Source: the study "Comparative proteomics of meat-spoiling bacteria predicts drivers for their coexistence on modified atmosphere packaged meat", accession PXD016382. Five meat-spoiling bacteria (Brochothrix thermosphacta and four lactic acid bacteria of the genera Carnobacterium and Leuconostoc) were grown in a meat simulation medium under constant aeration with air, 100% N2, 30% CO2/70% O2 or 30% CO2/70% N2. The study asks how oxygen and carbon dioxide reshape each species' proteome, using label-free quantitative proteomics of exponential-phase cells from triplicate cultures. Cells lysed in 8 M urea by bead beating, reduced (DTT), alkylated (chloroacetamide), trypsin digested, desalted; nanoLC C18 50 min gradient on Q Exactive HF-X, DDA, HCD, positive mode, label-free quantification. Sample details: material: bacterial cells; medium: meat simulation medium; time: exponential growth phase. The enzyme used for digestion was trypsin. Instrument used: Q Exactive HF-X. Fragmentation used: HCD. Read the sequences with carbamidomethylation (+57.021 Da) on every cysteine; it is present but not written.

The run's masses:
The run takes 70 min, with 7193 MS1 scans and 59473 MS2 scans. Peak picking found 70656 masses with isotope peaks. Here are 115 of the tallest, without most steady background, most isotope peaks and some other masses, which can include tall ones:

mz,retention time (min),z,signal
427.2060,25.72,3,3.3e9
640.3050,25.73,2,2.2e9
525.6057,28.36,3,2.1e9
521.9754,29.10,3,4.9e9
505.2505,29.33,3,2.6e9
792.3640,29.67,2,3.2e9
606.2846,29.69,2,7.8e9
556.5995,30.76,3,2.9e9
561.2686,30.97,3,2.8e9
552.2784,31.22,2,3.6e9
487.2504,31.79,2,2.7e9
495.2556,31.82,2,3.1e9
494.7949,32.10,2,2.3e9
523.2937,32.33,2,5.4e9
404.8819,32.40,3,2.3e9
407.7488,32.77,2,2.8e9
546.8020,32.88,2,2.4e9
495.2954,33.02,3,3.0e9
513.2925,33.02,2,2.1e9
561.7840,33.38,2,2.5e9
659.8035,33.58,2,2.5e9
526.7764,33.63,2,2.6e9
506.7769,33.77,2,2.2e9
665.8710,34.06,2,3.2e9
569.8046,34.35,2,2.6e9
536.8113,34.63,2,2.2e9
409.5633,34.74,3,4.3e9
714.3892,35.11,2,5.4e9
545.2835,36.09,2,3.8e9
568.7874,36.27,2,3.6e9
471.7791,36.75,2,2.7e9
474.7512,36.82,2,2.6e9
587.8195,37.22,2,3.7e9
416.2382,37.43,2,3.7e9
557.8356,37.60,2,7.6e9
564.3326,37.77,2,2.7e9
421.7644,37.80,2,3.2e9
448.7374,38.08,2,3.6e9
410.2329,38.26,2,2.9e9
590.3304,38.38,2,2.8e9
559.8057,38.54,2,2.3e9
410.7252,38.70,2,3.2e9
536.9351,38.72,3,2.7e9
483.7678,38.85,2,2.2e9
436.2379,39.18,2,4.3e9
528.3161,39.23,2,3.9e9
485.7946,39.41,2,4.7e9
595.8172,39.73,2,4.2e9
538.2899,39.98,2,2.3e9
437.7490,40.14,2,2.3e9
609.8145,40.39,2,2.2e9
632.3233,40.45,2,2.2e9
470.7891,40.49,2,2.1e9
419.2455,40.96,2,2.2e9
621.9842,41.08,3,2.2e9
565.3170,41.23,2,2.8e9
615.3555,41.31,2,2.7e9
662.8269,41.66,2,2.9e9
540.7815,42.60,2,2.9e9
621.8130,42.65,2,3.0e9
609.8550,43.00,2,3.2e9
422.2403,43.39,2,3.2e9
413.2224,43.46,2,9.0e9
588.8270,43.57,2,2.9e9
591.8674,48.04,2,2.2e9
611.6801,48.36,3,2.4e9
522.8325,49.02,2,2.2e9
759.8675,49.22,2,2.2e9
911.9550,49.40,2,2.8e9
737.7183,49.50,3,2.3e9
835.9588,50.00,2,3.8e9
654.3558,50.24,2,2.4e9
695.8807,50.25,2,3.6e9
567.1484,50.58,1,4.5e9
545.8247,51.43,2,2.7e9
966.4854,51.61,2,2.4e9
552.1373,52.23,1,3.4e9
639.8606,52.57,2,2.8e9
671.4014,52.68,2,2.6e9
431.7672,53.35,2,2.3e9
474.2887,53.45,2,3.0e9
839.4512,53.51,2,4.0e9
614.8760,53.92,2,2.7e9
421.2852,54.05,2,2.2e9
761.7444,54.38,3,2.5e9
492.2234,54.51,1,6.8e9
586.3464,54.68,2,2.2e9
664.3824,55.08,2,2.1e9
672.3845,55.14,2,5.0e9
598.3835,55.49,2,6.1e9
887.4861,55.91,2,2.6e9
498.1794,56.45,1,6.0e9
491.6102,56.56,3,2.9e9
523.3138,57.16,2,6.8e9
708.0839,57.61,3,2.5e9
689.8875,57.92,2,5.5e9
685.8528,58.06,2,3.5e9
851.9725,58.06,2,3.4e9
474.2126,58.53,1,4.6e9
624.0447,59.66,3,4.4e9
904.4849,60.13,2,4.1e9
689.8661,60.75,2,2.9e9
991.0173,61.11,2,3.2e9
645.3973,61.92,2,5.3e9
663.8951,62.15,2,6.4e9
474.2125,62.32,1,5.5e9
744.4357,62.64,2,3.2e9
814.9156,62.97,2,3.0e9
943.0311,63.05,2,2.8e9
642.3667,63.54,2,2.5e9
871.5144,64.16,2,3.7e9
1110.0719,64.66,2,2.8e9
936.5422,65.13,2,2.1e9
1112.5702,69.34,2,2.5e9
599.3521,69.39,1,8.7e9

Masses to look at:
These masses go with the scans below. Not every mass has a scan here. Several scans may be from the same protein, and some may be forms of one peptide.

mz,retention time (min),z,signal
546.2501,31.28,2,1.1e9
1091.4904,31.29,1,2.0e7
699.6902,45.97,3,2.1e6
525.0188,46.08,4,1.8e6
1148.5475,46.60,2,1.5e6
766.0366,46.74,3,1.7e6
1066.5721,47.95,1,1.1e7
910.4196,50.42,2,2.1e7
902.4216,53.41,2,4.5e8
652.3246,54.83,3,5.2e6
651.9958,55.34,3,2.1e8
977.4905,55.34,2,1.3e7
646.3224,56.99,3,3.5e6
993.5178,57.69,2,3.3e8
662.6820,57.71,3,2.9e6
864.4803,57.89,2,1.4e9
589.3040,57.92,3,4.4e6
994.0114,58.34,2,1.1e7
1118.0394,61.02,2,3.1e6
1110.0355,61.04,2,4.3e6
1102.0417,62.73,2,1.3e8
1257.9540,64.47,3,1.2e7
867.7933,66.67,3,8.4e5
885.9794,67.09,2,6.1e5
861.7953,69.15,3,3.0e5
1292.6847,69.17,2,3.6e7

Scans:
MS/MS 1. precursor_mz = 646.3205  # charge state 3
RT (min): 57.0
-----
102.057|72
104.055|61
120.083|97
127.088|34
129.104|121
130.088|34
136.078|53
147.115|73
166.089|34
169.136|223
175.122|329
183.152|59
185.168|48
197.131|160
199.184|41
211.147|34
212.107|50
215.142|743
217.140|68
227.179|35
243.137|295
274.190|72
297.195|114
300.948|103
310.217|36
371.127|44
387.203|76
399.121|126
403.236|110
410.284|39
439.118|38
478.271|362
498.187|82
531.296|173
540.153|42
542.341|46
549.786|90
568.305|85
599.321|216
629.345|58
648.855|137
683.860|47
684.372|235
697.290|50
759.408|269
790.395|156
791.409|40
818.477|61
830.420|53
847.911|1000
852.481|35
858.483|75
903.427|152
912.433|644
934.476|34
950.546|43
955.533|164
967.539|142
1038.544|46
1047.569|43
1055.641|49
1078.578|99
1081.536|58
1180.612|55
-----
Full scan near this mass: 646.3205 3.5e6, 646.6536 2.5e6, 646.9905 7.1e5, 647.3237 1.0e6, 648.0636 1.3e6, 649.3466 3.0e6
Call: IEDN[Ammonia-loss]DAVVFFNFRPDR, fair, 75%
Source protein: 2,3-bisphosphoglycerate-independent phosphoglycerate mutase (gpmI, A0A2R7ZYQ7), if the peptide is right
Ion assignments: 175.122: y1+; 387.203: y3+; 549.786: y8++; 599.321: y9++; 648.855: y10++; 684.372: y11++; 790.395: y13++; 847.911: y14++; 912.433: y15++; 243.137: b2+; 1081.536: y8-NH3+; 1180.612: y9-NH3+; 903.427: y15-H2O++; 215.142: a2+; 399.121: internal DN[Ammonia-loss]DA; 102.057: Imm-E; 120.083: Imm-F

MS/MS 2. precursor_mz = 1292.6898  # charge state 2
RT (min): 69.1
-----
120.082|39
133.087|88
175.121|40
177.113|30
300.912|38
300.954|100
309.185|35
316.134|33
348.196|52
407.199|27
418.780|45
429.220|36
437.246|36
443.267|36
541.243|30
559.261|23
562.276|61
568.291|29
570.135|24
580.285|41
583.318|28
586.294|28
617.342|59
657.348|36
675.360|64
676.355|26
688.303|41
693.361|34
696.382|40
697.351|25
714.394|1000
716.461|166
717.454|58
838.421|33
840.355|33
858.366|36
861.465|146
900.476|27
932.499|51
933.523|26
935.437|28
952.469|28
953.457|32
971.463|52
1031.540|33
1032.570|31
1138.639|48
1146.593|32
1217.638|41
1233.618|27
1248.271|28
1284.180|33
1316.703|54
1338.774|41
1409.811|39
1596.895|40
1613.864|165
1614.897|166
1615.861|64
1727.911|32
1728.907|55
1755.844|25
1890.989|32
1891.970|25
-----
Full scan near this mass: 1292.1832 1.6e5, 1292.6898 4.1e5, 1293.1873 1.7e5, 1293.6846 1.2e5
Call: FVTMTLYNPSIVADVAFPPIEMK via the M+1 peak, fair, 80%; alternatively FVTMTLYN[Deamidated]PSIVADVAFPPIEMK, speculative, 20%
Source protein: 2,3-bisphosphoglycerate-independent phosphoglycerate mutase (gpmI, A0A2R7ZYQ7)
Ion assignments, assuming the first: 407.199: y3+; 617.342: y5+; 714.394: y6+; 861.465: y7+; 932.499: y8+; 1146.593: y10+; 1217.638: y11+; 1316.703: y12+; 1613.864: y15+; 1727.911: y16+; 1890.989: y17+; 348.196: b3+; 580.285: b5+; 693.361: b6+; 696.382: y6-H2O+; 697.351: y6-NH3+; 562.276: b5-H2O+; 675.360: b6-H2O+; 838.421: b7-H2O+; 952.469: b8-H2O+; 953.457: b8-NH3+; 437.246: internal PPIE; 583.318: internal PSIVAD; 120.082: Imm-F; 1728.907: y16+ 13C

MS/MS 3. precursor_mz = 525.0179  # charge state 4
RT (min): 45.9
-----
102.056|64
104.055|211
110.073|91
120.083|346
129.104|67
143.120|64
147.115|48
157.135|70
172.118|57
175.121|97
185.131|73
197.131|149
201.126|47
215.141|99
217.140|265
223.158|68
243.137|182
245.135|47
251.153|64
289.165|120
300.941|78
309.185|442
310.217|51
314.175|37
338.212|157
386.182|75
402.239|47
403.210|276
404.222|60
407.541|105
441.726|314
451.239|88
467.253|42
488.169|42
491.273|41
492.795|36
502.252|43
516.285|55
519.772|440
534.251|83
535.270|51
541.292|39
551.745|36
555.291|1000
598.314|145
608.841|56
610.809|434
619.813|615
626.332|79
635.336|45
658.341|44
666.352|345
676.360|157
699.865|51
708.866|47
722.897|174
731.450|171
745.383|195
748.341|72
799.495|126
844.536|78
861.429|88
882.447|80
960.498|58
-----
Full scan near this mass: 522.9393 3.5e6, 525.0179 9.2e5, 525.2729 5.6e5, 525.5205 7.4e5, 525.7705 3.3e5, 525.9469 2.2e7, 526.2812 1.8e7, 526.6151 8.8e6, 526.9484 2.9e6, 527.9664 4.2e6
Call: IAETEKYPHVTFFMNGGR, firm, 99%
Source protein: 2,3-bisphosphoglycerate-independent phosphoglycerate mutase (gpmI, A0A2R7ZYQ7)
Ion assignments: 175.121: y1+; 289.165: y3+; 403.210: y4+; 534.251: y5+; 185.131: b2+; 314.175: b3+; 535.270: b9++; 635.336: b11++; 708.866: b12++; 386.182: y4-NH3+; 626.332: b11-H2O++; 699.865: b12-H2O++; 157.135: a2+; 102.056: Imm-E; 104.055: Imm-M; 110.073: Imm-H; 120.083: Imm-F

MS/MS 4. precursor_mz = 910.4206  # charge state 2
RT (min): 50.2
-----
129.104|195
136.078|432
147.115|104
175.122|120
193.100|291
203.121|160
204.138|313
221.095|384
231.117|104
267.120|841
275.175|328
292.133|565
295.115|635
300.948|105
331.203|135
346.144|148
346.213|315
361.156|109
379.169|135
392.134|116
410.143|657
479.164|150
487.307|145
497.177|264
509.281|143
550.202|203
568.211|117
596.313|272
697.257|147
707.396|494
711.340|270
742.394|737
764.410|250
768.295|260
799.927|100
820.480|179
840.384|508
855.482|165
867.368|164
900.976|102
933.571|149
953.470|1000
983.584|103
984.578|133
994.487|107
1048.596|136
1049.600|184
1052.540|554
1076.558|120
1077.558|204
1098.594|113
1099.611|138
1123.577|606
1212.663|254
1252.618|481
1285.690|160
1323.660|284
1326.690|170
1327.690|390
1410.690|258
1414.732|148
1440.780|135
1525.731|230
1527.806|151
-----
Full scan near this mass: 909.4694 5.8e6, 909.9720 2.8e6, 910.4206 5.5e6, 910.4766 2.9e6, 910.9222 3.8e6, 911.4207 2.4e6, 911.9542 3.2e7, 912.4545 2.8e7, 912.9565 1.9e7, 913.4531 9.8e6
Call: M[Oxidation]FDSAEAVIEDSYAAGK, firm, 99%
Source protein: 2,3-bisphosphoglycerate-independent phosphoglycerate mutase (gpmI, A0A2R7ZYQ7)
Ion assignments: 147.115: y1+; 204.138: y2+; 275.175: y3+; 346.213: y4+; 509.281: y5+; 596.313: y6+; 711.340: y7+; 840.384: y8+; 953.470: y9+; 1052.540: y10+; 1123.577: y11+; 1252.618: y12+; 1323.660: y13+; 1410.690: y14+; 1525.731: y15+; 295.115: b2+; 410.143: b3+; 497.177: b4+; 568.211: b5+; 697.257: b6+; 768.295: b7+; 867.368: b8+; 129.104: y1-H2O+; 231.117: b2-CH4SO+; 346.144: b3-CH4SO+; 392.134: b3-H2O+; 479.164: b4-H2O+; 550.202: b5-H2O+; 267.120: a2+; 136.078: Imm-Y
Likely interfering peptide: GYASLDYDLIGYRPSK [z=2] - 221.095: b2+; 292.133: b3+; 331.203: y3+; 379.169: b4+; 487.307: y4+; 707.396: y6+; 820.480: y7+; 1048.596: y9+; 1326.690: y11+

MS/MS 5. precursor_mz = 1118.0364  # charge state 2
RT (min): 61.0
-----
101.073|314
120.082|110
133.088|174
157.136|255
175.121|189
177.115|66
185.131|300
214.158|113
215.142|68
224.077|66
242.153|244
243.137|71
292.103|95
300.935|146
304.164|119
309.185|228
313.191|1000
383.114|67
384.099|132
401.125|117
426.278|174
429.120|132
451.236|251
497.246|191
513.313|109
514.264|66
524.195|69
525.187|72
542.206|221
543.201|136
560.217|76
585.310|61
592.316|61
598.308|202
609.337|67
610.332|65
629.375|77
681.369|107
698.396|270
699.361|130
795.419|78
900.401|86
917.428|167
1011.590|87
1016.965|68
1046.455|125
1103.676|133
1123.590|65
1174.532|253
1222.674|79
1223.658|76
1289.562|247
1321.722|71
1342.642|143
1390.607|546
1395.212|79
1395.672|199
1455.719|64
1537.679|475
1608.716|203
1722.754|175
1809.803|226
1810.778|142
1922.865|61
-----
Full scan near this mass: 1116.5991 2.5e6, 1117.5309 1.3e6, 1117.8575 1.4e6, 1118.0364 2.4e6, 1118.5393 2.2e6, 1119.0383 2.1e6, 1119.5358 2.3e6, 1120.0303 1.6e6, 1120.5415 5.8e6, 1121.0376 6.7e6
Call: AIQLSNAFTDQEW[Dioxidation]TFFER, good, 90%
Source protein: 2,3-bisphosphoglycerate-independent phosphoglycerate mutase (gpmI, A0A2R7ZYQ7)
Ion assignments: 175.121: y1+; 304.164: y2+; 451.236: y3+; 598.308: y4+; 699.361: y5+; 917.428: y6+; 1174.532: y8+; 1289.562: y9+; 1390.607: y10+; 1537.679: y11+; 1608.716: y12+; 1722.754: y13+; 1809.803: y14+; 1922.865: y15+; 185.131: b2+; 313.191: b3+; 426.278: b4+; 513.313: b5+; 698.396: b7+; 900.401: y6-NH3+; 1016.965: y16-H2O++; 609.337: b6-H2O+; 610.332: b6-NH3+; 681.369: b7-NH3+; 157.136: a2+; 214.158: internal IQ-CO; 242.153: internal IQ; 101.073: Imm-Q; 120.082: Imm-F

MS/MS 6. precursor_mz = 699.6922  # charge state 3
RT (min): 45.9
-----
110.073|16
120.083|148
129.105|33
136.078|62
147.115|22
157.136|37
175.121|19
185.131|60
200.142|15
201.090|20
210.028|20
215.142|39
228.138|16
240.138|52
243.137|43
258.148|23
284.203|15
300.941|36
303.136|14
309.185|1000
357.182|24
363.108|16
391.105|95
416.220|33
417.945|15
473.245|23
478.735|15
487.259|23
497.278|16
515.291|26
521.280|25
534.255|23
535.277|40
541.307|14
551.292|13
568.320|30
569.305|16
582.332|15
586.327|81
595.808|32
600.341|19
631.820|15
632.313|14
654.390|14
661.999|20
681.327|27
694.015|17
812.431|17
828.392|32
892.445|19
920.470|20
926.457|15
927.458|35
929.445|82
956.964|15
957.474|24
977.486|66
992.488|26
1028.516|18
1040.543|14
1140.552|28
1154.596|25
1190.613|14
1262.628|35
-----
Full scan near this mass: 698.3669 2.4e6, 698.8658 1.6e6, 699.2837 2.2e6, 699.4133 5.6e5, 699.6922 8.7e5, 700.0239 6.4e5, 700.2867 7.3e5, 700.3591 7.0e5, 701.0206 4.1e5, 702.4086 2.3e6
Same neutral mass as scan 3, in a different charge state and at about the same time. The peaks in common include that scan's b2+, b9++, y1+ and y5+.
Call: IAETEKYPHVTFFMNGGR, firm, 99%
Source protein: 2,3-bisphosphoglycerate-independent phosphoglycerate mutase (gpmI, A0A2R7ZYQ7)
Ion assignments: 175.121: y1+; 534.255: y5+; 681.327: y6+; 828.392: y7+; 929.445: y8+; 1028.516: y9+; 1262.628: y11+; 631.820: y11++; 892.445: y15++; 956.964: y16++; 992.488: y17++; 185.131: b2+; 535.277: b9++; 157.136: a2+; 694.015: prec-NH3+++; 110.073: Imm-H; 120.083: Imm-F; 136.078: Imm-Y; 957.474: y16++ 13C
Likely interfering peptide: GSLYGGYNIYYK [z=2] - 147.115: y1+; 258.148: b3+; 473.245: y3+; 920.470: y7+; 977.486: y8+; 1140.552: y9+

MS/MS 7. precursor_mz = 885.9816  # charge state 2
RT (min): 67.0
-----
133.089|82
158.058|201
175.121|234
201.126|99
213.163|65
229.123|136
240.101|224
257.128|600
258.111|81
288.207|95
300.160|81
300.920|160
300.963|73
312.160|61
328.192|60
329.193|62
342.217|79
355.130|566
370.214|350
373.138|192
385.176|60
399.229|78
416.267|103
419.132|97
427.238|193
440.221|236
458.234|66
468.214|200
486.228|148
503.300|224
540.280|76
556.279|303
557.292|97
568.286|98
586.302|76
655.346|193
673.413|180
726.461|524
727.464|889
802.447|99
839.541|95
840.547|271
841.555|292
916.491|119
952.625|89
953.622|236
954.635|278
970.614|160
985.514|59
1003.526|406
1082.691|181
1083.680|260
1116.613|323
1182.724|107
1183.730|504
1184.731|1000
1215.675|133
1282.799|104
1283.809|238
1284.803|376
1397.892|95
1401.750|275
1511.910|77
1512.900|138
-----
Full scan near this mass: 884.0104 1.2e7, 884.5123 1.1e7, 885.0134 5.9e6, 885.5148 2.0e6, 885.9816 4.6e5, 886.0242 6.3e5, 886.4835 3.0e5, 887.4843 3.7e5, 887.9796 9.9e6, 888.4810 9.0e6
Call: [Carbamyl]-NVIGEVLSNEGLSQLR, good, 90%
Source protein: 2,3-bisphosphoglycerate-independent phosphoglycerate mutase (gpmI, A0A2R7ZYQ7)
Ion assignments: 175.121: y1+; 288.207: y2+; 416.267: y3+; 503.300: y4+; 673.413: y6+; 802.447: y7+; 916.491: y8+; 1003.526: y9+; 1116.613: y10+; 1215.675: y11+; 1401.750: y13+; 158.058: b1+; 257.128: b2+; 370.214: b3+; 427.238: b4+; 556.279: b5+; 655.346: b6+; 985.514: y9-H2O+; 240.101: b2-NH3+; 342.217: a3+; 300.160: internal IGE; 399.229: internal VIGE

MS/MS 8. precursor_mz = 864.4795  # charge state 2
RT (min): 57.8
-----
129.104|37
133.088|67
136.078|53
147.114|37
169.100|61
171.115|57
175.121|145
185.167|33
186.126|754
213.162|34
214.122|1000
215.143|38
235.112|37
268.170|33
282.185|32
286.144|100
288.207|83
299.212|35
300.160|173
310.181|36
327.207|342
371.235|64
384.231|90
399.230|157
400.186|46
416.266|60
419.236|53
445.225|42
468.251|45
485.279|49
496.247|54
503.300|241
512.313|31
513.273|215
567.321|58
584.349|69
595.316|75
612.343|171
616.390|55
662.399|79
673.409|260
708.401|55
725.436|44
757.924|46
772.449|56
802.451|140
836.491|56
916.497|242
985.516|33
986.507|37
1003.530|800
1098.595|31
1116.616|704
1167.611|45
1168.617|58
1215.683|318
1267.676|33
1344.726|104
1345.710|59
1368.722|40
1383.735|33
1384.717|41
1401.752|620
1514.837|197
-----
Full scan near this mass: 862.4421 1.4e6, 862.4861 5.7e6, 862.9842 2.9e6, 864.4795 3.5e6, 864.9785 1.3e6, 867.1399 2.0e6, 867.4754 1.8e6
Relative to scan 7, this peptide measures about 43.00 Da lighter. The peaks in common include scan 7's y4+, y6+, y7+, y8+, y9+, y10+, y11+ and y13+. Moved by the same mass: that scan's b2+ to 214.122, b3+ to 327.207, b4+ to 384.231, b5+ to 513.273, b6+ to 612.343.
Call: NVIGEVLSNEGLSQLR, firm, 99%
Source protein: 2,3-bisphosphoglycerate-independent phosphoglycerate mutase (gpmI, A0A2R7ZYQ7)
Ion assignments: 175.121: y1+; 288.207: y2+; 416.266: y3+; 503.300: y4+; 616.390: y5+; 673.409: y6+; 802.451: y7+; 916.497: y8+; 1003.530: y9+; 1116.616: y10+; 1215.683: y11+; 1344.726: y12+; 1401.752: y13+; 1514.837: y14+; 757.924: y14++; 214.122: b2+; 327.207: b3+; 384.231: b4+; 513.273: b5+; 612.343: b6+; 985.516: y9-H2O+; 986.507: y9-NH3+; 1098.595: y10-H2O+; 1383.735: y13-H2O+; 1384.717: y13-NH3+; 310.181: b3-NH3+; 496.247: b5-NH3+; 595.316: b6-NH3+; 708.401: b7-NH3+; 186.126: a2+; 299.212: a3+; 485.279: a5+; 584.349: a6+; 171.115: internal IG; 185.167: internal VI-CO; 213.162: internal VI; 286.144: internal GEV; 300.160: internal IGE; 399.230: internal VIGE

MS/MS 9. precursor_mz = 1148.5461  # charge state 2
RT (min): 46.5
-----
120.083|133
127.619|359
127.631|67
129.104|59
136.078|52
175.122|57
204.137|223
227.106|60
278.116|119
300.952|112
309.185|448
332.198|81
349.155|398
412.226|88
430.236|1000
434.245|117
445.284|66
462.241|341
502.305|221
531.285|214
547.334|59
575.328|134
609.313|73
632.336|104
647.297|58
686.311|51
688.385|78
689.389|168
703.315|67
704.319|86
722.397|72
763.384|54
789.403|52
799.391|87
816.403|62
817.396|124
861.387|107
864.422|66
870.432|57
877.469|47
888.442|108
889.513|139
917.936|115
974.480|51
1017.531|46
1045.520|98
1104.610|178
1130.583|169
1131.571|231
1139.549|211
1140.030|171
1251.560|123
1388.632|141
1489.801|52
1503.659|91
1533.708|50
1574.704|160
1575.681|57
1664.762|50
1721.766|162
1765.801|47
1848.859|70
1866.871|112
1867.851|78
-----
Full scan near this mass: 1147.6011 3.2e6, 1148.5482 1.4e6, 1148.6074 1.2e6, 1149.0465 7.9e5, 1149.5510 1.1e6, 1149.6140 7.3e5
Call: GGYAIIFADHGNSETMTTPEGK, firm, 99%
Source protein: 2,3-bisphosphoglycerate-independent phosphoglycerate mutase (gpmI, A0A2R7ZYQ7)
Ion assignments: 204.137: y2+; 430.236: y4+; 531.285: y5+; 632.336: y6+; 864.422: y8+; 1251.560: y12+; 1388.632: y13+; 1503.659: y14+; 1574.704: y15+; 1721.766: y16+; 861.387: y16++; 917.936: y17++; 974.480: y18++; 278.116: b3+; 349.155: b4+; 462.241: b5+; 575.328: b6+; 722.397: b7+; 1045.520: b10+; 1533.708: b15+; 1664.762: b16+; 1765.801: b17+; 1866.871: b18+; 129.104: y1-H2O+; 412.226: y4-H2O+; 686.311: y13-NH3++; 1848.859: b18-H2O+; 434.245: a5+; 547.334: a6+; 1017.531: a10+; 1139.549: prec-H2O++; 1140.030: prec-NH3++; 227.106: internal PE; 445.284: internal AIIF; 120.083: Imm-F; 136.078: Imm-Y

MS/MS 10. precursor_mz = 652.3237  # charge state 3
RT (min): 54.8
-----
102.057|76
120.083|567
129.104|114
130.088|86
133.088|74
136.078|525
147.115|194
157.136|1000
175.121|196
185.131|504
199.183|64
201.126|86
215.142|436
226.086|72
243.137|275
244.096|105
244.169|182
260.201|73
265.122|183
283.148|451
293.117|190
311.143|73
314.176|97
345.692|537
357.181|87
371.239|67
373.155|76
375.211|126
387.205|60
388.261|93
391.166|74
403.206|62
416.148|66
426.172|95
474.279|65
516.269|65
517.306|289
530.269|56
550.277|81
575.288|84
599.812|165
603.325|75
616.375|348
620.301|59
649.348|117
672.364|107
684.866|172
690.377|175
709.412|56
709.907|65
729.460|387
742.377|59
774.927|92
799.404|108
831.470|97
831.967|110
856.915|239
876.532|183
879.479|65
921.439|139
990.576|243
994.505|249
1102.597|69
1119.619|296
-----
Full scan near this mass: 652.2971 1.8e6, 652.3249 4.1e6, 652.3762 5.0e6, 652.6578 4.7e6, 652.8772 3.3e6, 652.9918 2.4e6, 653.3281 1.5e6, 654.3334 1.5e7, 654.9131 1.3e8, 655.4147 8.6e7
Call: IEDNDAVVFFN[Deamidated]FRPDR, firm, 99%
Source protein: 2,3-bisphosphoglycerate-independent phosphoglycerate mutase (gpmI, A0A2R7ZYQ7)
Ion assignments: 175.121: y1+; 387.205: y3+; 690.377: y5+; 345.692: y5++; 403.206: y6++; 550.277: y8++; 599.812: y9++; 649.348: y10++; 684.866: y11++; 742.377: y12++; 799.404: y13++; 856.915: y14++; 921.439: y15++; 243.137: b2+; 672.364: y5-H2O+; 215.142: a2+; 416.148: internal DNDA; 102.057: Imm-E; 120.083: Imm-F

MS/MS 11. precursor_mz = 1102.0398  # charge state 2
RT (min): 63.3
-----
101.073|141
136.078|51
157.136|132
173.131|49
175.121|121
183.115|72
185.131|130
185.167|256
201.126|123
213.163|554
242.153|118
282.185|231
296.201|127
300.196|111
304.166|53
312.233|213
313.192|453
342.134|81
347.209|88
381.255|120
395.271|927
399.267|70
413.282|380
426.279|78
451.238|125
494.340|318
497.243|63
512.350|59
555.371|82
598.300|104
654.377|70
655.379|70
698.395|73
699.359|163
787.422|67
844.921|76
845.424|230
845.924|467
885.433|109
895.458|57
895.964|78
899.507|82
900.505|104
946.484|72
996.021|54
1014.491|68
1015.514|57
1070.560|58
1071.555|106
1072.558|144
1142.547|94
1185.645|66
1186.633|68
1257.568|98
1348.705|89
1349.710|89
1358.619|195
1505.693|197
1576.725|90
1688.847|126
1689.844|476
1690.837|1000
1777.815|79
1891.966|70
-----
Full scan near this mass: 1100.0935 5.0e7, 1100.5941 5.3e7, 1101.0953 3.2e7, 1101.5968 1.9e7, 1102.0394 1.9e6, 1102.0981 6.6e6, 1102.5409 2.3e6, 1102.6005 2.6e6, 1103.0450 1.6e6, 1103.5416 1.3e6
Against scan 5, the neutral mass is about 31.99 Da lighter. Shared peaks include that scan's b3+, b4+, b7+, y1+, y2+, y3+, y4+ and y5+. Shifted by that mass: that scan's y6+ to 885.433, y8+ to 1142.547, y9+ to 1257.568, y10+ to 1358.619, y11+ to 1505.693.
Call: AIQLSNAFTDQEWTFFER, firm, 99%
Source protein: 2,3-bisphosphoglycerate-independent phosphoglycerate mutase (gpmI, A0A2R7ZYQ7)
Ion assignments: 175.121: y1+; 304.166: y2+; 451.238: y3+; 598.300: y4+; 699.359: y5+; 885.433: y6+; 1014.491: y7+; 1142.547: y8+; 1257.568: y9+; 1358.619: y10+; 1505.693: y11+; 1576.725: y12+; 1777.815: y14+; 185.131: b2+; 313.192: b3+; 426.279: b4+; 698.395: b7+; 157.136: a2+; 101.073: Imm-Q

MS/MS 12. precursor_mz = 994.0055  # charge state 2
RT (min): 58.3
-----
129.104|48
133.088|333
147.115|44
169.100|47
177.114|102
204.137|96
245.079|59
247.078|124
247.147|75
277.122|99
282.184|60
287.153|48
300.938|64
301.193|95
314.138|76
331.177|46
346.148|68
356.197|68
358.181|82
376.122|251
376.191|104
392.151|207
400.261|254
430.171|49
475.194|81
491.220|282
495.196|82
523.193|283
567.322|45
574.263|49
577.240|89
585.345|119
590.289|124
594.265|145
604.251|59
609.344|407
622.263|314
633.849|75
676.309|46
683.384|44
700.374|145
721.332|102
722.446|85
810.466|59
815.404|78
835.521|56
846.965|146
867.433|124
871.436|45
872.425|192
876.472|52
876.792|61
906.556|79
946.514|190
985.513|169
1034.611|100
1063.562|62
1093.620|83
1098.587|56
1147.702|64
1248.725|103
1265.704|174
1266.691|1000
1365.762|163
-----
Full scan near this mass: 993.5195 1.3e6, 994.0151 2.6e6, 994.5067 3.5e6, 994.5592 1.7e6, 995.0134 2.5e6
Call: MDEFVVPAIIGN[Deamidated]DGQPVGK, firm, 99%
Source protein: 2,3-bisphosphoglycerate-independent phosphoglycerate mutase (gpmI, A0A2R7ZYQ7)
Ion assignments: 147.115: y1+; 204.137: y2+; 400.261: y4+; 585.345: y6+; 700.374: y7+; 815.404: y8+; 872.425: y9+; 985.513: y10+; 1098.587: y11+; 1266.691: y13+; 633.849: y13++; 1365.762: y14+; 683.384: y14++; 247.078: b2+; 376.122: b3+; 523.193: b4+; 622.263: b5+; 721.332: b6+; 129.104: y1-H2O+; 604.251: b5-H2O+; 495.196: a4+; 594.265: a5+; 169.100: internal PA; 245.079: internal DE; 247.147: internal FV; 277.122: internal EF; 282.184: internal PAI; 358.181: internal EFV-H2O; 376.191: internal EFV; 392.151: internal DEF; 491.220: internal DEFV; 567.322: internal PAIIGN[Deamidated]

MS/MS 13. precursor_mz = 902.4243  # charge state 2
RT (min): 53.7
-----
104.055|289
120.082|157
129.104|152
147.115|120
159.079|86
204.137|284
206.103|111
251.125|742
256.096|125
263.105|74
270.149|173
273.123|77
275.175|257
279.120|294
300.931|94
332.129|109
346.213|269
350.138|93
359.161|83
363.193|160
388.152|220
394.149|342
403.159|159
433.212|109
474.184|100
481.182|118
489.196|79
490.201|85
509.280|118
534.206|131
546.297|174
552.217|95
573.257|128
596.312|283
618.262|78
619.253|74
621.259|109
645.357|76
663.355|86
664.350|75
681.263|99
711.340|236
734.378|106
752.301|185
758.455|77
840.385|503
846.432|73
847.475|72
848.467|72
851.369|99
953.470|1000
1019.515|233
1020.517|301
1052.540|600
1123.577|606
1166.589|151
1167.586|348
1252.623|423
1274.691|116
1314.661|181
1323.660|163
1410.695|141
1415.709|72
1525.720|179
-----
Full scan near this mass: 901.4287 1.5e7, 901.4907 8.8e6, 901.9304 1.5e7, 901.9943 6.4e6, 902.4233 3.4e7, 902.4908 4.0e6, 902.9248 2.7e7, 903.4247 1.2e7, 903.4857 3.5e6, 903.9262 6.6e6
Against scan 4, the neutral mass is about 15.99 Da lighter. Shared peaks include scan 4's y8+, y9+, y10+, y11+, y12+, y13+, y14+ and y15+. Shifted by that mass: that scan's b2+ to 279.120, b3+ to 394.149, b4+ to 481.182, b5+ to 552.217, b6+ to 681.263.
Call: MFDSAEAVIEDSYAAGK, firm, 99%
Source protein: 2,3-bisphosphoglycerate-independent phosphoglycerate mutase (gpmI, A0A2R7ZYQ7)
Ion assignments: 147.115: y1+; 204.137: y2+; 275.175: y3+; 346.213: y4+; 509.280: y5+; 596.312: y6+; 711.340: y7+; 840.385: y8+; 953.470: y9+; 1052.540: y10+; 1123.577: y11+; 1252.623: y12+; 1323.660: y13+; 1410.695: y14+; 1525.720: y15+; 279.120: b2+; 394.149: b3+; 481.182: b4+; 552.217: b5+; 681.263: b6+; 752.301: b7+; 851.369: b8+; 129.104: y1-H2O+; 534.206: b5-H2O+; 251.125: a2+; 263.105: internal FD; 332.129: internal FDS-H2O; 350.138: internal FDS; 359.161: internal SAEA; 104.055: Imm-M; 120.082: Imm-F
Likely interfering peptide: TGNDTFFGDIASNVSEK [z=2] - 159.079: b2+; 273.123: b3+; 363.193: y3+; 388.152: b4+; 734.378: y7+; 1019.515: y10+; 1166.589: y11+

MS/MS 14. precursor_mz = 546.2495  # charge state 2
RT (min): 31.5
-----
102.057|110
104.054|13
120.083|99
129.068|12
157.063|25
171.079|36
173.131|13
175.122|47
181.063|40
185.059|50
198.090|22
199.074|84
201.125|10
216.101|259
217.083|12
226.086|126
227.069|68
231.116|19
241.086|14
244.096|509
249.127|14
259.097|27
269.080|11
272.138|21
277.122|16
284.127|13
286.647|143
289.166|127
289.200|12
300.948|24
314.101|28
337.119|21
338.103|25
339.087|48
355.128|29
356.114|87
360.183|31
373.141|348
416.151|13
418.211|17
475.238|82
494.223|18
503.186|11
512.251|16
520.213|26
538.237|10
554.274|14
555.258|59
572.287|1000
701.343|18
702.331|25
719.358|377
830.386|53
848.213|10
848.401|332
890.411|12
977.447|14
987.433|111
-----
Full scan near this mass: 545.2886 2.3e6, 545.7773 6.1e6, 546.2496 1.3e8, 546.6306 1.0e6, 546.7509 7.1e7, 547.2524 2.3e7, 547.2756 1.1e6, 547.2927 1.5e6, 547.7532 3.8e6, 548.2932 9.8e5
Call: NEEFPGENR, firm, 99%
Source protein: 2,3-bisphosphoglycerate-independent phosphoglycerate mutase (gpmI, A0A2R7ZYQ7)
Ion assignments: 175.122: y1+; 289.166: y2+; 418.211: y3+; 475.238: y4+; 572.287: y5+; 286.647: y5++; 719.358: y6+; 360.183: y6++; 848.401: y7+; 977.447: y8+; 244.096: b2+; 373.141: b3+; 520.213: b4+; 272.138: y2-NH3+; 554.274: y5-H2O+; 555.258: y5-NH3+; 701.343: y6-H2O+; 702.331: y6-NH3+; 830.386: y7-H2O+; 226.086: b2-H2O+; 227.069: b2-NH3+; 355.128: b3-H2O+; 356.114: b3-NH3+; 503.186: b4-NH3+; 216.101: a2+; 241.086: internal EE-H2O; 249.127: internal EF-CO; 259.097: internal EE; 277.122: internal EF; 284.127: internal PGE; 102.057: Imm-E; 120.083: Imm-F

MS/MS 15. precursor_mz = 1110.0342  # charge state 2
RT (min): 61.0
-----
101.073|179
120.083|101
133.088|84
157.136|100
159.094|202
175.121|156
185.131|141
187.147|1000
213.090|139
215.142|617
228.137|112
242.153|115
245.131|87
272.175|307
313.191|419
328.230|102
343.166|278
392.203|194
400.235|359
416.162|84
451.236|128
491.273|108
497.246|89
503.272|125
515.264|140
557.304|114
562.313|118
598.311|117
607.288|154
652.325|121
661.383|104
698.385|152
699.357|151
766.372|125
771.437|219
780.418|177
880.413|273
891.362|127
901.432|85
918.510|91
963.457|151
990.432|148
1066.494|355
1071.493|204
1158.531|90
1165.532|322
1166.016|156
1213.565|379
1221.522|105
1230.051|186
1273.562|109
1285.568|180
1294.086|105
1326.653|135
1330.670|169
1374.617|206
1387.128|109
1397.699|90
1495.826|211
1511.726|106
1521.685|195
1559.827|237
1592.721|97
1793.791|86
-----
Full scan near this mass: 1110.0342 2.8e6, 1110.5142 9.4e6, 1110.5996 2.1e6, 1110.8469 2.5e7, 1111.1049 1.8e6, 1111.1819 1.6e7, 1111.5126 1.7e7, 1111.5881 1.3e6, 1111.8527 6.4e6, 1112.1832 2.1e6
Relative to scan 11, the neutral mass is about 15.99 Da heavier. The peaks in common include scan 11's b2+, b3+, b7+, y1+, y3+, y4+ and y5+. Shifted by that mass: that scan's y6+ to 901.432, y8+ to 1158.531, y9+ to 1273.562, y10+ to 1374.617, y11+ to 1521.685.
Call: AIQLSNAFTDQEW[Oxidation]TFFER, good, 90%
Source protein: 2,3-bisphosphoglycerate-independent phosphoglycerate mutase (gpmI, A0A2R7ZYQ7)
Ion assignments: 175.121: y1+; 451.236: y3+; 598.311: y4+; 699.357: y5+; 901.432: y6+; 1158.531: y8+; 1273.562: y9+; 1374.617: y10+; 1521.685: y11+; 1592.721: y12+; 1793.791: y14+; 185.131: b2+; 313.191: b3+; 698.385: b7+; 157.136: a2+; 101.073: Imm-Q; 120.083: Imm-F; 159.094: Imm-W

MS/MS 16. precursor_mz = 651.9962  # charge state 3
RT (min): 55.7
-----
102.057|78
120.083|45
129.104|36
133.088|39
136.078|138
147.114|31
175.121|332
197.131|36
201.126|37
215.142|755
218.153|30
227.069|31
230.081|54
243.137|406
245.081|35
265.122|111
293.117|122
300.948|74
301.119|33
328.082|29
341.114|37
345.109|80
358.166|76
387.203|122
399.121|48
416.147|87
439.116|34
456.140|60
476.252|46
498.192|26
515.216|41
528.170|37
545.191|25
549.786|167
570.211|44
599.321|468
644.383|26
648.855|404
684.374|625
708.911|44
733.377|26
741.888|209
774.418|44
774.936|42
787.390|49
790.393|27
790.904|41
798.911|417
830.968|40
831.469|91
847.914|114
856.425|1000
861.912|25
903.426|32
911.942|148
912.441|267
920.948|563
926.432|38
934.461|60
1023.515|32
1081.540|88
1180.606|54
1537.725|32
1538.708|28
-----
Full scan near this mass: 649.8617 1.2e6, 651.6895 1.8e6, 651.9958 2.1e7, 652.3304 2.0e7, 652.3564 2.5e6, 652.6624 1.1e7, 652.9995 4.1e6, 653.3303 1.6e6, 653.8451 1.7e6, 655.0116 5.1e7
Relative to scan 10, this peptide measures about 0.98 Da lighter. Shared peaks include scan 10's b2+, y1+ and y3+. Moved by the same mass, divided by the ion's charge: scan 10's y8++ to 549.786, y9++ to 599.321, y10++ to 648.855, y11++ to 684.374, y12++ to 741.888.
Call: IEDNDAVVFFNFRPDR, firm, 99%
Source protein: 2,3-bisphosphoglycerate-independent phosphoglycerate mutase (gpmI, A0A2R7ZYQ7)
Ion assignments: 175.121: y1+; 387.203: y3+; 476.252: y7++; 549.786: y8++; 599.321: y9++; 648.855: y10++; 684.374: y11++; 741.888: y12++; 798.911: y13++; 856.425: y14++; 920.948: y15++; 243.137: b2+; 358.166: b3+; 787.390: y6-NH3+; 934.461: y7-NH3+; 1081.540: y8-NH3+; 1180.606: y9-NH3+; 733.377: y12-NH3++; 790.393: y13-NH3++; 847.914: y14-NH3++; 911.942: y15-H2O++; 912.441: y15-NH3++; 570.211: b5-NH3+; 215.142: a2+; 227.069: internal ED-H2O; 230.081: internal DN; 245.081: internal ED; 301.119: internal NDA; 345.109: internal DND; 416.147: internal DNDA; 102.057: Imm-E; 120.083: Imm-F

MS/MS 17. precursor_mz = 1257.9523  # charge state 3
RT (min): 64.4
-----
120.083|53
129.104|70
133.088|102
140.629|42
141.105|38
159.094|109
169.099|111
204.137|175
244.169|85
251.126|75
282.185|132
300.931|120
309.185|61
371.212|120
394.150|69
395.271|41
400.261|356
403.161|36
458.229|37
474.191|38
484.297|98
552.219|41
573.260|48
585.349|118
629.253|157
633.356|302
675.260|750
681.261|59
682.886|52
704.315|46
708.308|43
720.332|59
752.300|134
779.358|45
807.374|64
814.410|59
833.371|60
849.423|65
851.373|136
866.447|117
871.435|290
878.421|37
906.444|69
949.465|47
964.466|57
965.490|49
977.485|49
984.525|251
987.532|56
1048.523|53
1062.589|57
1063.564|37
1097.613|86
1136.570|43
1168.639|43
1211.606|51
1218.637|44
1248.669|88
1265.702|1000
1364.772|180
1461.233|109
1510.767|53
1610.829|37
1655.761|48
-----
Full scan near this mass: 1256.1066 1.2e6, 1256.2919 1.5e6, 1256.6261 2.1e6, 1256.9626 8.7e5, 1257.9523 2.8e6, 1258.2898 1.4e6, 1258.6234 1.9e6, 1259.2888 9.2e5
Call: MFDSAEAVIEDSYAAGKMDEFVVPAIIGNDGQPVGK via the M+1 peak, good, 90%
Source protein: 2,3-bisphosphoglycerate-independent phosphoglycerate mutase (gpmI, A0A2R7ZYQ7)
Ion assignments: 204.137: y2+; 400.261: y4+; 585.349: y6+; 814.410: y8+; 871.435: y9+; 984.525: y10+; 1097.613: y11+; 1168.639: y12+; 1265.702: y13+; 633.356: y13++; 1364.772: y14+; 682.886: y14++; 394.150: b3+; 552.219: b5+; 681.261: b6+; 752.300: b7+; 851.373: b8+; 964.466: b9+; 129.104: y1-H2O+; 1248.669: y13-NH3+; 833.371: b8-H2O+; 251.126: a2+; 141.105: internal PA-CO; 169.099: internal PA; 282.185: internal PAI; 395.271: internal PAII; 120.083: Imm-F

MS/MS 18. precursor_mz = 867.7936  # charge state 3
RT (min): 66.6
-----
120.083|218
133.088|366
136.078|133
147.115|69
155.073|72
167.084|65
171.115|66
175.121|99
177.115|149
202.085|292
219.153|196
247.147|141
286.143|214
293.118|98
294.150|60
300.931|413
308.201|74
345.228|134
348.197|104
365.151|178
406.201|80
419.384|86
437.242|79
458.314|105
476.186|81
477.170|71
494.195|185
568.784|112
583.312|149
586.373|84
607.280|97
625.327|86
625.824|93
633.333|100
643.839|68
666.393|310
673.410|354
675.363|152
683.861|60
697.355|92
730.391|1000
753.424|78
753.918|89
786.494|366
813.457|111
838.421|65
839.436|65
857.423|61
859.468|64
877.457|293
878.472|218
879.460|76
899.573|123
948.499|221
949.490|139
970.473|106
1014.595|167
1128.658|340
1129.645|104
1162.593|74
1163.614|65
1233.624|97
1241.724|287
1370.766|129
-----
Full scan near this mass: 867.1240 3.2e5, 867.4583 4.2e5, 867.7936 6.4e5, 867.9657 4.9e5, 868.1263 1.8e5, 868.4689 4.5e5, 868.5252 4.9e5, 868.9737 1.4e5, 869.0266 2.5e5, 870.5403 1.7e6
Call: FVTMTLYNPSIVADVAFPPIEM[Oxidation]K via the M+2 peak, firm, 99%
Source protein: 2,3-bisphosphoglycerate-independent phosphoglycerate mutase (gpmI, A0A2R7ZYQ7)
Ion assignments: 147.115: y1+; 294.150: y2+; 633.333: y5+; 730.391: y6+; 877.457: y7+; 948.499: y8+; 1162.593: y10+; 1233.624: y11+; 247.147: b2+; 348.197: b3+; 970.473: b8+; 666.393: y6-CH4SO+; 813.457: y7-CH4SO+; 675.363: b6-H2O+; 838.421: b7-H2O+; 219.153: a2+; 286.143: internal VAD; 308.201: internal PPI; 437.242: internal PPIE; 583.312: internal PSIVAD; 120.083: Imm-F; 136.078: Imm-Y

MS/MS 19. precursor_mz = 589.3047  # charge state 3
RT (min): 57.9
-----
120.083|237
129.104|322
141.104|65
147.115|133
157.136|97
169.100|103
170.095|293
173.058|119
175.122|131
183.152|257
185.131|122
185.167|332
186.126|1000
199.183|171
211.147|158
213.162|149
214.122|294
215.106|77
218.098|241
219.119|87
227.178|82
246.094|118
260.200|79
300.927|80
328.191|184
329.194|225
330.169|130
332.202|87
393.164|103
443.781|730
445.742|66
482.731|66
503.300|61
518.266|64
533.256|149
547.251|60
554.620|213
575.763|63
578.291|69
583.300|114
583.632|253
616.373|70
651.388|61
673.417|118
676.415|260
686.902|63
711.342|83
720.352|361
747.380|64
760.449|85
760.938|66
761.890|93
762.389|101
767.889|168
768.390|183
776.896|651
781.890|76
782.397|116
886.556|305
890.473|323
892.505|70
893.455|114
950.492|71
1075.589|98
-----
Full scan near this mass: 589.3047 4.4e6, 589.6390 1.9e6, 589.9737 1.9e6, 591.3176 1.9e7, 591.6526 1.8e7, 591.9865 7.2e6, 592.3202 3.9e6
Call: NVIGEVLSNEGLSQLR plus a calcium ion in place of two protons (+37.947 Da), site not determined, tentative, 40%
Source protein: 2,3-bisphosphoglycerate-independent phosphoglycerate mutase (gpmI, A0A2R7ZYQ7), if the peptide is right
Ion assignments: 175.122: y1+; 503.300: y4+; 720.352: y13++; 776.896: y14++; 518.266: y14+++; 214.122: b2+; 711.342: y13-H2O++; 767.889: y14-H2O++; 186.126: a2+; 583.300: prec-H2O+++; 583.632: prec-NH3+++; 768.390: y14-H2O++ 13C

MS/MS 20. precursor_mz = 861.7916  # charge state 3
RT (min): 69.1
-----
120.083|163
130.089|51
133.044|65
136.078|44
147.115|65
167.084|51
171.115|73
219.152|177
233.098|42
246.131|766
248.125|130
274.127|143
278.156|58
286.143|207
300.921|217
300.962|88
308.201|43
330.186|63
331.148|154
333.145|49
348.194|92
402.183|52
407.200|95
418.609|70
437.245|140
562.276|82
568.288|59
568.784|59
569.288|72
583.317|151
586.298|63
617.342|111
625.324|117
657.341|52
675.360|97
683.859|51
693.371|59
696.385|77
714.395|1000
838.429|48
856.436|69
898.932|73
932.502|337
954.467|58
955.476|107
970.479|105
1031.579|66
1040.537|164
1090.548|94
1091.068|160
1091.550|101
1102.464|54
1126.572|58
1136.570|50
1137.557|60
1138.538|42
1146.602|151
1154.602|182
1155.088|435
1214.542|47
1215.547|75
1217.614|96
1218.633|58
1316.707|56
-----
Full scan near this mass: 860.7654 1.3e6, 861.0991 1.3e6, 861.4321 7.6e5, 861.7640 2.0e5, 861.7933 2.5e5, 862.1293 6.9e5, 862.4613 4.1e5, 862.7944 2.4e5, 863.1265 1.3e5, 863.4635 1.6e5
Call: FVTMTLYNPSIVADVAFPPIEMK, firm, 99%
Source protein: 2,3-bisphosphoglycerate-independent phosphoglycerate mutase (gpmI, A0A2R7ZYQ7)
Ion assignments: 147.115: y1+; 278.156: y2+; 407.200: y3+; 617.342: y5+; 714.395: y6+; 932.502: y8+; 1031.579: y9+; 1146.602: y10+; 1316.707: y12+; 1218.633: y22++; 348.194: b3+; 693.371: b6+; 856.436: b7+; 970.479: b8+; 130.089: y1-NH3+; 696.385: y6-H2O+; 330.186: b3-H2O+; 562.276: b5-H2O+; 675.360: b6-H2O+; 838.429: b7-H2O+; 1136.570: b10-H2O+; 1137.557: b10-NH3+; 219.152: a2+; 171.115: internal VA; 233.098: internal TM; 286.143: internal VAD; 308.201: internal PPI; 437.245: internal PPIE; 568.288: internal PPIEM; 583.317: internal PSIVAD; 120.083: Imm-F; 136.078: Imm-Y

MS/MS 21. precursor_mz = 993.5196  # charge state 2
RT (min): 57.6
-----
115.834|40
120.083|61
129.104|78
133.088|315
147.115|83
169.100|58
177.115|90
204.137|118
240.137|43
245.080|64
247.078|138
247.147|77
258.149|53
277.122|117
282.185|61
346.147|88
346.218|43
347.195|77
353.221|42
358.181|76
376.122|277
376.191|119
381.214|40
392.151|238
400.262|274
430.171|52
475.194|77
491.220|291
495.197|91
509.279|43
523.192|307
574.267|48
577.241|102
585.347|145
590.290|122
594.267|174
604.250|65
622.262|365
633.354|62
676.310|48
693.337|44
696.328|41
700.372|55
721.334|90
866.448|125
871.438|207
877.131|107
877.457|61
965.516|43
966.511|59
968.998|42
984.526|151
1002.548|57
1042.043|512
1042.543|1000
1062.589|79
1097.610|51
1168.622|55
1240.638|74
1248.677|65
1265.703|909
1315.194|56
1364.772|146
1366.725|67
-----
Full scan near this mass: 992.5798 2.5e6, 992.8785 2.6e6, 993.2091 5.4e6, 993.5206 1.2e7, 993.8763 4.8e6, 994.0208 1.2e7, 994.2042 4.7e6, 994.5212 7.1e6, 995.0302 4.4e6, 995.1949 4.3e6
Compared with scan 12, this peptide measures about 0.97 Da lighter. Shared peaks include that scan's b4+, b5+, b6+, y1+, y2+, y4+, y6+ and y7+. Moved by the same mass, divided by the ion's charge: that scan's y9+ to 871.438, y10+ to 984.526, y11+ to 1097.610, y13+ to 1265.703, y13++ to 633.354.
Call: MDEFVVPAIIGNDGQPVGK, firm, 99%
Source protein: 2,3-bisphosphoglycerate-independent phosphoglycerate mutase (gpmI, A0A2R7ZYQ7)
Ion assignments: 147.115: y1+; 204.137: y2+; 400.262: y4+; 585.347: y6+; 700.372: y7+; 871.438: y9+; 984.526: y10+; 1097.610: y11+; 1265.703: y13+; 633.354: y13++; 1364.772: y14+; 247.078: b2+; 376.122: b3+; 523.192: b4+; 622.262: b5+; 721.334: b6+; 129.104: y1-H2O+; 966.511: y10-H2O+; 1248.677: y13-NH3+; 604.250: b5-H2O+; 495.197: a4+; 594.267: a5+; 693.337: a6+; 169.100: internal PA; 245.080: internal DE; 247.147: internal FV; 277.122: internal EF; 282.185: internal PAI; 346.218: internal FVV; 358.181: internal EFV-H2O; 376.191: internal EFV; 392.151: internal DEF; 491.220: internal DEFV; 120.083: Imm-F

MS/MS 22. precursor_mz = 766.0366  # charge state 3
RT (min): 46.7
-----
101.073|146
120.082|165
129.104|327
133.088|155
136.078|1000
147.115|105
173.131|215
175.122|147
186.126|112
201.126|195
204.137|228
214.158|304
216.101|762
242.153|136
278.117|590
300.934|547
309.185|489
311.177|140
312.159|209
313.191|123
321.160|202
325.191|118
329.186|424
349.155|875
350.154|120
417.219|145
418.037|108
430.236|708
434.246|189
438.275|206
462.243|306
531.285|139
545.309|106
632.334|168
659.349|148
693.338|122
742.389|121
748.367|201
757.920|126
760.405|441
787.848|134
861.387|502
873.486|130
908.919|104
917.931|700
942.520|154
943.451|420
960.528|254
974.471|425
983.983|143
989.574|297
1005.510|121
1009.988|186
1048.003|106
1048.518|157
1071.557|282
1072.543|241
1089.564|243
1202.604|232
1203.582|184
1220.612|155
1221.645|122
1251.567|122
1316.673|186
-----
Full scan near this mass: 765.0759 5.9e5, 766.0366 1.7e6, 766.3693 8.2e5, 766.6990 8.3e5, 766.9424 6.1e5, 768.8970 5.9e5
The same neutral mass as scan 9, at another charge and at about the same time. Recurring here: scan 9's y2+, y4+, y5+, y6+, y12+, y16++, y17++ and y18++.
Call: GGYAIIFADHGNSETMTTPEGK, firm, 99%
Source protein: 2,3-bisphosphoglycerate-independent phosphoglycerate mutase (gpmI, A0A2R7ZYQ7)
Ion assignments: 147.115: y1+; 204.137: y2+; 430.236: y4+; 531.285: y5+; 632.334: y6+; 1251.567: y12+; 787.848: y15++; 861.387: y16++; 917.931: y17++; 974.471: y18++; 1009.988: y19++; 278.117: b3+; 349.155: b4+; 462.243: b5+; 129.104: y1-H2O+; 186.126: y2-H2O+; 908.919: y17-H2O++; 321.160: a4+; 434.246: a5+; 120.082: Imm-F; 136.078: Imm-Y

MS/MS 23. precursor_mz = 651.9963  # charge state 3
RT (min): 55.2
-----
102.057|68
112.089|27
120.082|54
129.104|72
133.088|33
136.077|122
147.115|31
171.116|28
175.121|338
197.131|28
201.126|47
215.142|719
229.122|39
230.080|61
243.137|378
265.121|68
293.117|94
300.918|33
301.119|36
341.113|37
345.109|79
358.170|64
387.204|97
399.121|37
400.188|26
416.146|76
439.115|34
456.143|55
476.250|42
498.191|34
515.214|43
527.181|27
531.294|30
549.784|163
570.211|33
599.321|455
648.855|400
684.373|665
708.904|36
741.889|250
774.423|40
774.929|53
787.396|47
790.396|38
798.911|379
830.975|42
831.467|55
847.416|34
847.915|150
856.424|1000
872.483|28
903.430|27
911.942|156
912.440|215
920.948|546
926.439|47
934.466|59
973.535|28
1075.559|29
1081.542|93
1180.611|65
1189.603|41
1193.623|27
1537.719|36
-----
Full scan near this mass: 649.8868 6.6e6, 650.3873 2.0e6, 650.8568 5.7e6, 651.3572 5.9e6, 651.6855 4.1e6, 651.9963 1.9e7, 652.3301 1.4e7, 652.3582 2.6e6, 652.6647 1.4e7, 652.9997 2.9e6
Same precursor as scan 16 and at about the same time. The peaks in common include scan 16's y8++, y9++, y10++, y11++, y12++, y13++, y14++ and y15++.
Call: IEDNDAVVFFNFRPDR, firm, 99%
Source protein: 2,3-bisphosphoglycerate-independent phosphoglycerate mutase (gpmI, A0A2R7ZYQ7)
Ion assignments: 175.121: y1+; 387.204: y3+; 476.250: y7++; 549.784: y8++; 599.321: y9++; 648.855: y10++; 684.373: y11++; 741.889: y12++; 798.911: y13++; 856.424: y14++; 920.948: y15++; 243.137: b2+; 358.170: b3+; 787.396: y6-NH3+; 934.466: y7-NH3+; 1081.542: y8-NH3+; 1180.611: y9-NH3+; 790.396: y13-NH3++; 847.416: y14-H2O++; 847.915: y14-NH3++; 911.942: y15-H2O++; 912.440: y15-NH3++; 570.211: b5-NH3+; 215.142: a2+; 171.116: internal AV; 230.080: internal DN; 301.119: internal NDA; 345.109: internal DND; 400.188: internal NDAV; 416.146: internal DNDA; 102.057: Imm-E; 112.089: Imm-R-NH3; 120.082: Imm-F

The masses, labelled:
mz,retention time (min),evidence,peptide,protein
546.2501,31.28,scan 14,NEEFPGENR,gpmI
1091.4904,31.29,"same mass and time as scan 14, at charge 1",NEEFPGENR,gpmI
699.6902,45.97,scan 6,IAETEKYPHVTFFMNGGR,gpmI
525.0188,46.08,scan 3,IAETEKYPHVTFFMNGGR,gpmI
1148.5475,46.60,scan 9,GGYAIIFADHGNSETMTTPEGK,gpmI
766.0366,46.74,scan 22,GGYAIIFADHGNSETMTTPEGK,gpmI
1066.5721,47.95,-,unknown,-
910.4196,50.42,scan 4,M[Oxidation]FDSAEAVIEDSYAAGK,gpmI
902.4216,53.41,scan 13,MFDSAEAVIEDSYAAGK,gpmI
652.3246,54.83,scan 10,IEDNDAVVFFN[Deamidated]FRPDR,gpmI
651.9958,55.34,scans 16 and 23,IEDNDAVVFFNFRPDR,gpmI
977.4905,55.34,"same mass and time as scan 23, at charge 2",IEDNDAVVFFNFRPDR,gpmI
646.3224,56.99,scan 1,IEDN[Ammonia-loss]DAVVFFNFRPDR (uncertain),"gpmI, if the peptide is right"
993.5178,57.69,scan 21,MDEFVVPAIIGNDGQPVGK,gpmI
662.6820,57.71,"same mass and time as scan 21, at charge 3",MDEFVVPAIIGNDGQPVGK,gpmI
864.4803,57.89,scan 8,NVIGEVLSNEGLSQLR,gpmI
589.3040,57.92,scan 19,NVIGEVLSNEGLSQLR with a calcium ion in place of two protons (+37.947 Da); the site is not settled (only a guess),"gpmI, if the peptide is right"
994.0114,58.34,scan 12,MDEFVVPAIIGN[Deamidated]DGQPVGK,gpmI
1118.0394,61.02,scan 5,AIQLSNAFTDQEW[Dioxidation]TFFER,gpmI
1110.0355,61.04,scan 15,AIQLSNAFTDQEW[Oxidation]TFFER,gpmI
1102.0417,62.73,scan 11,AIQLSNAFTDQEWTFFER,gpmI
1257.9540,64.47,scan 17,MFDSAEAVIEDSYAAGKMDEFVVPAIIGNDGQPVGK via the M+1 peak,gpmI
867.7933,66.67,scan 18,FVTMTLYNPSIVADVAFPPIEM[Oxidation]K via the M+2 peak,gpmI
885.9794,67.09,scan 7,[Carbamyl]-NVIGEVLSNEGLSQLR,gpmI
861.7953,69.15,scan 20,FVTMTLYNPSIVADVAFPPIEMK,gpmI
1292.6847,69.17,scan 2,FVTMTLYNPSIVADVAFPPIEMK via the M+1 peak (uncertain),gpmI

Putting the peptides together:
- Scans 2, 3, 4, 5, 6, 7, 8, 9, 10, 11, 12, 13, 14, 15, 16, 17, 18, 20, 21, 22 and 23: 10 peptides of 2,3-bisphosphoglycerate-independent phosphoglycerate mutase (gpmI, A0A2R7ZYQ7). These scans cover residues 212-281, 290-355 and 434-455 of its 509 residues. Scans 1 and 19 may belong here too.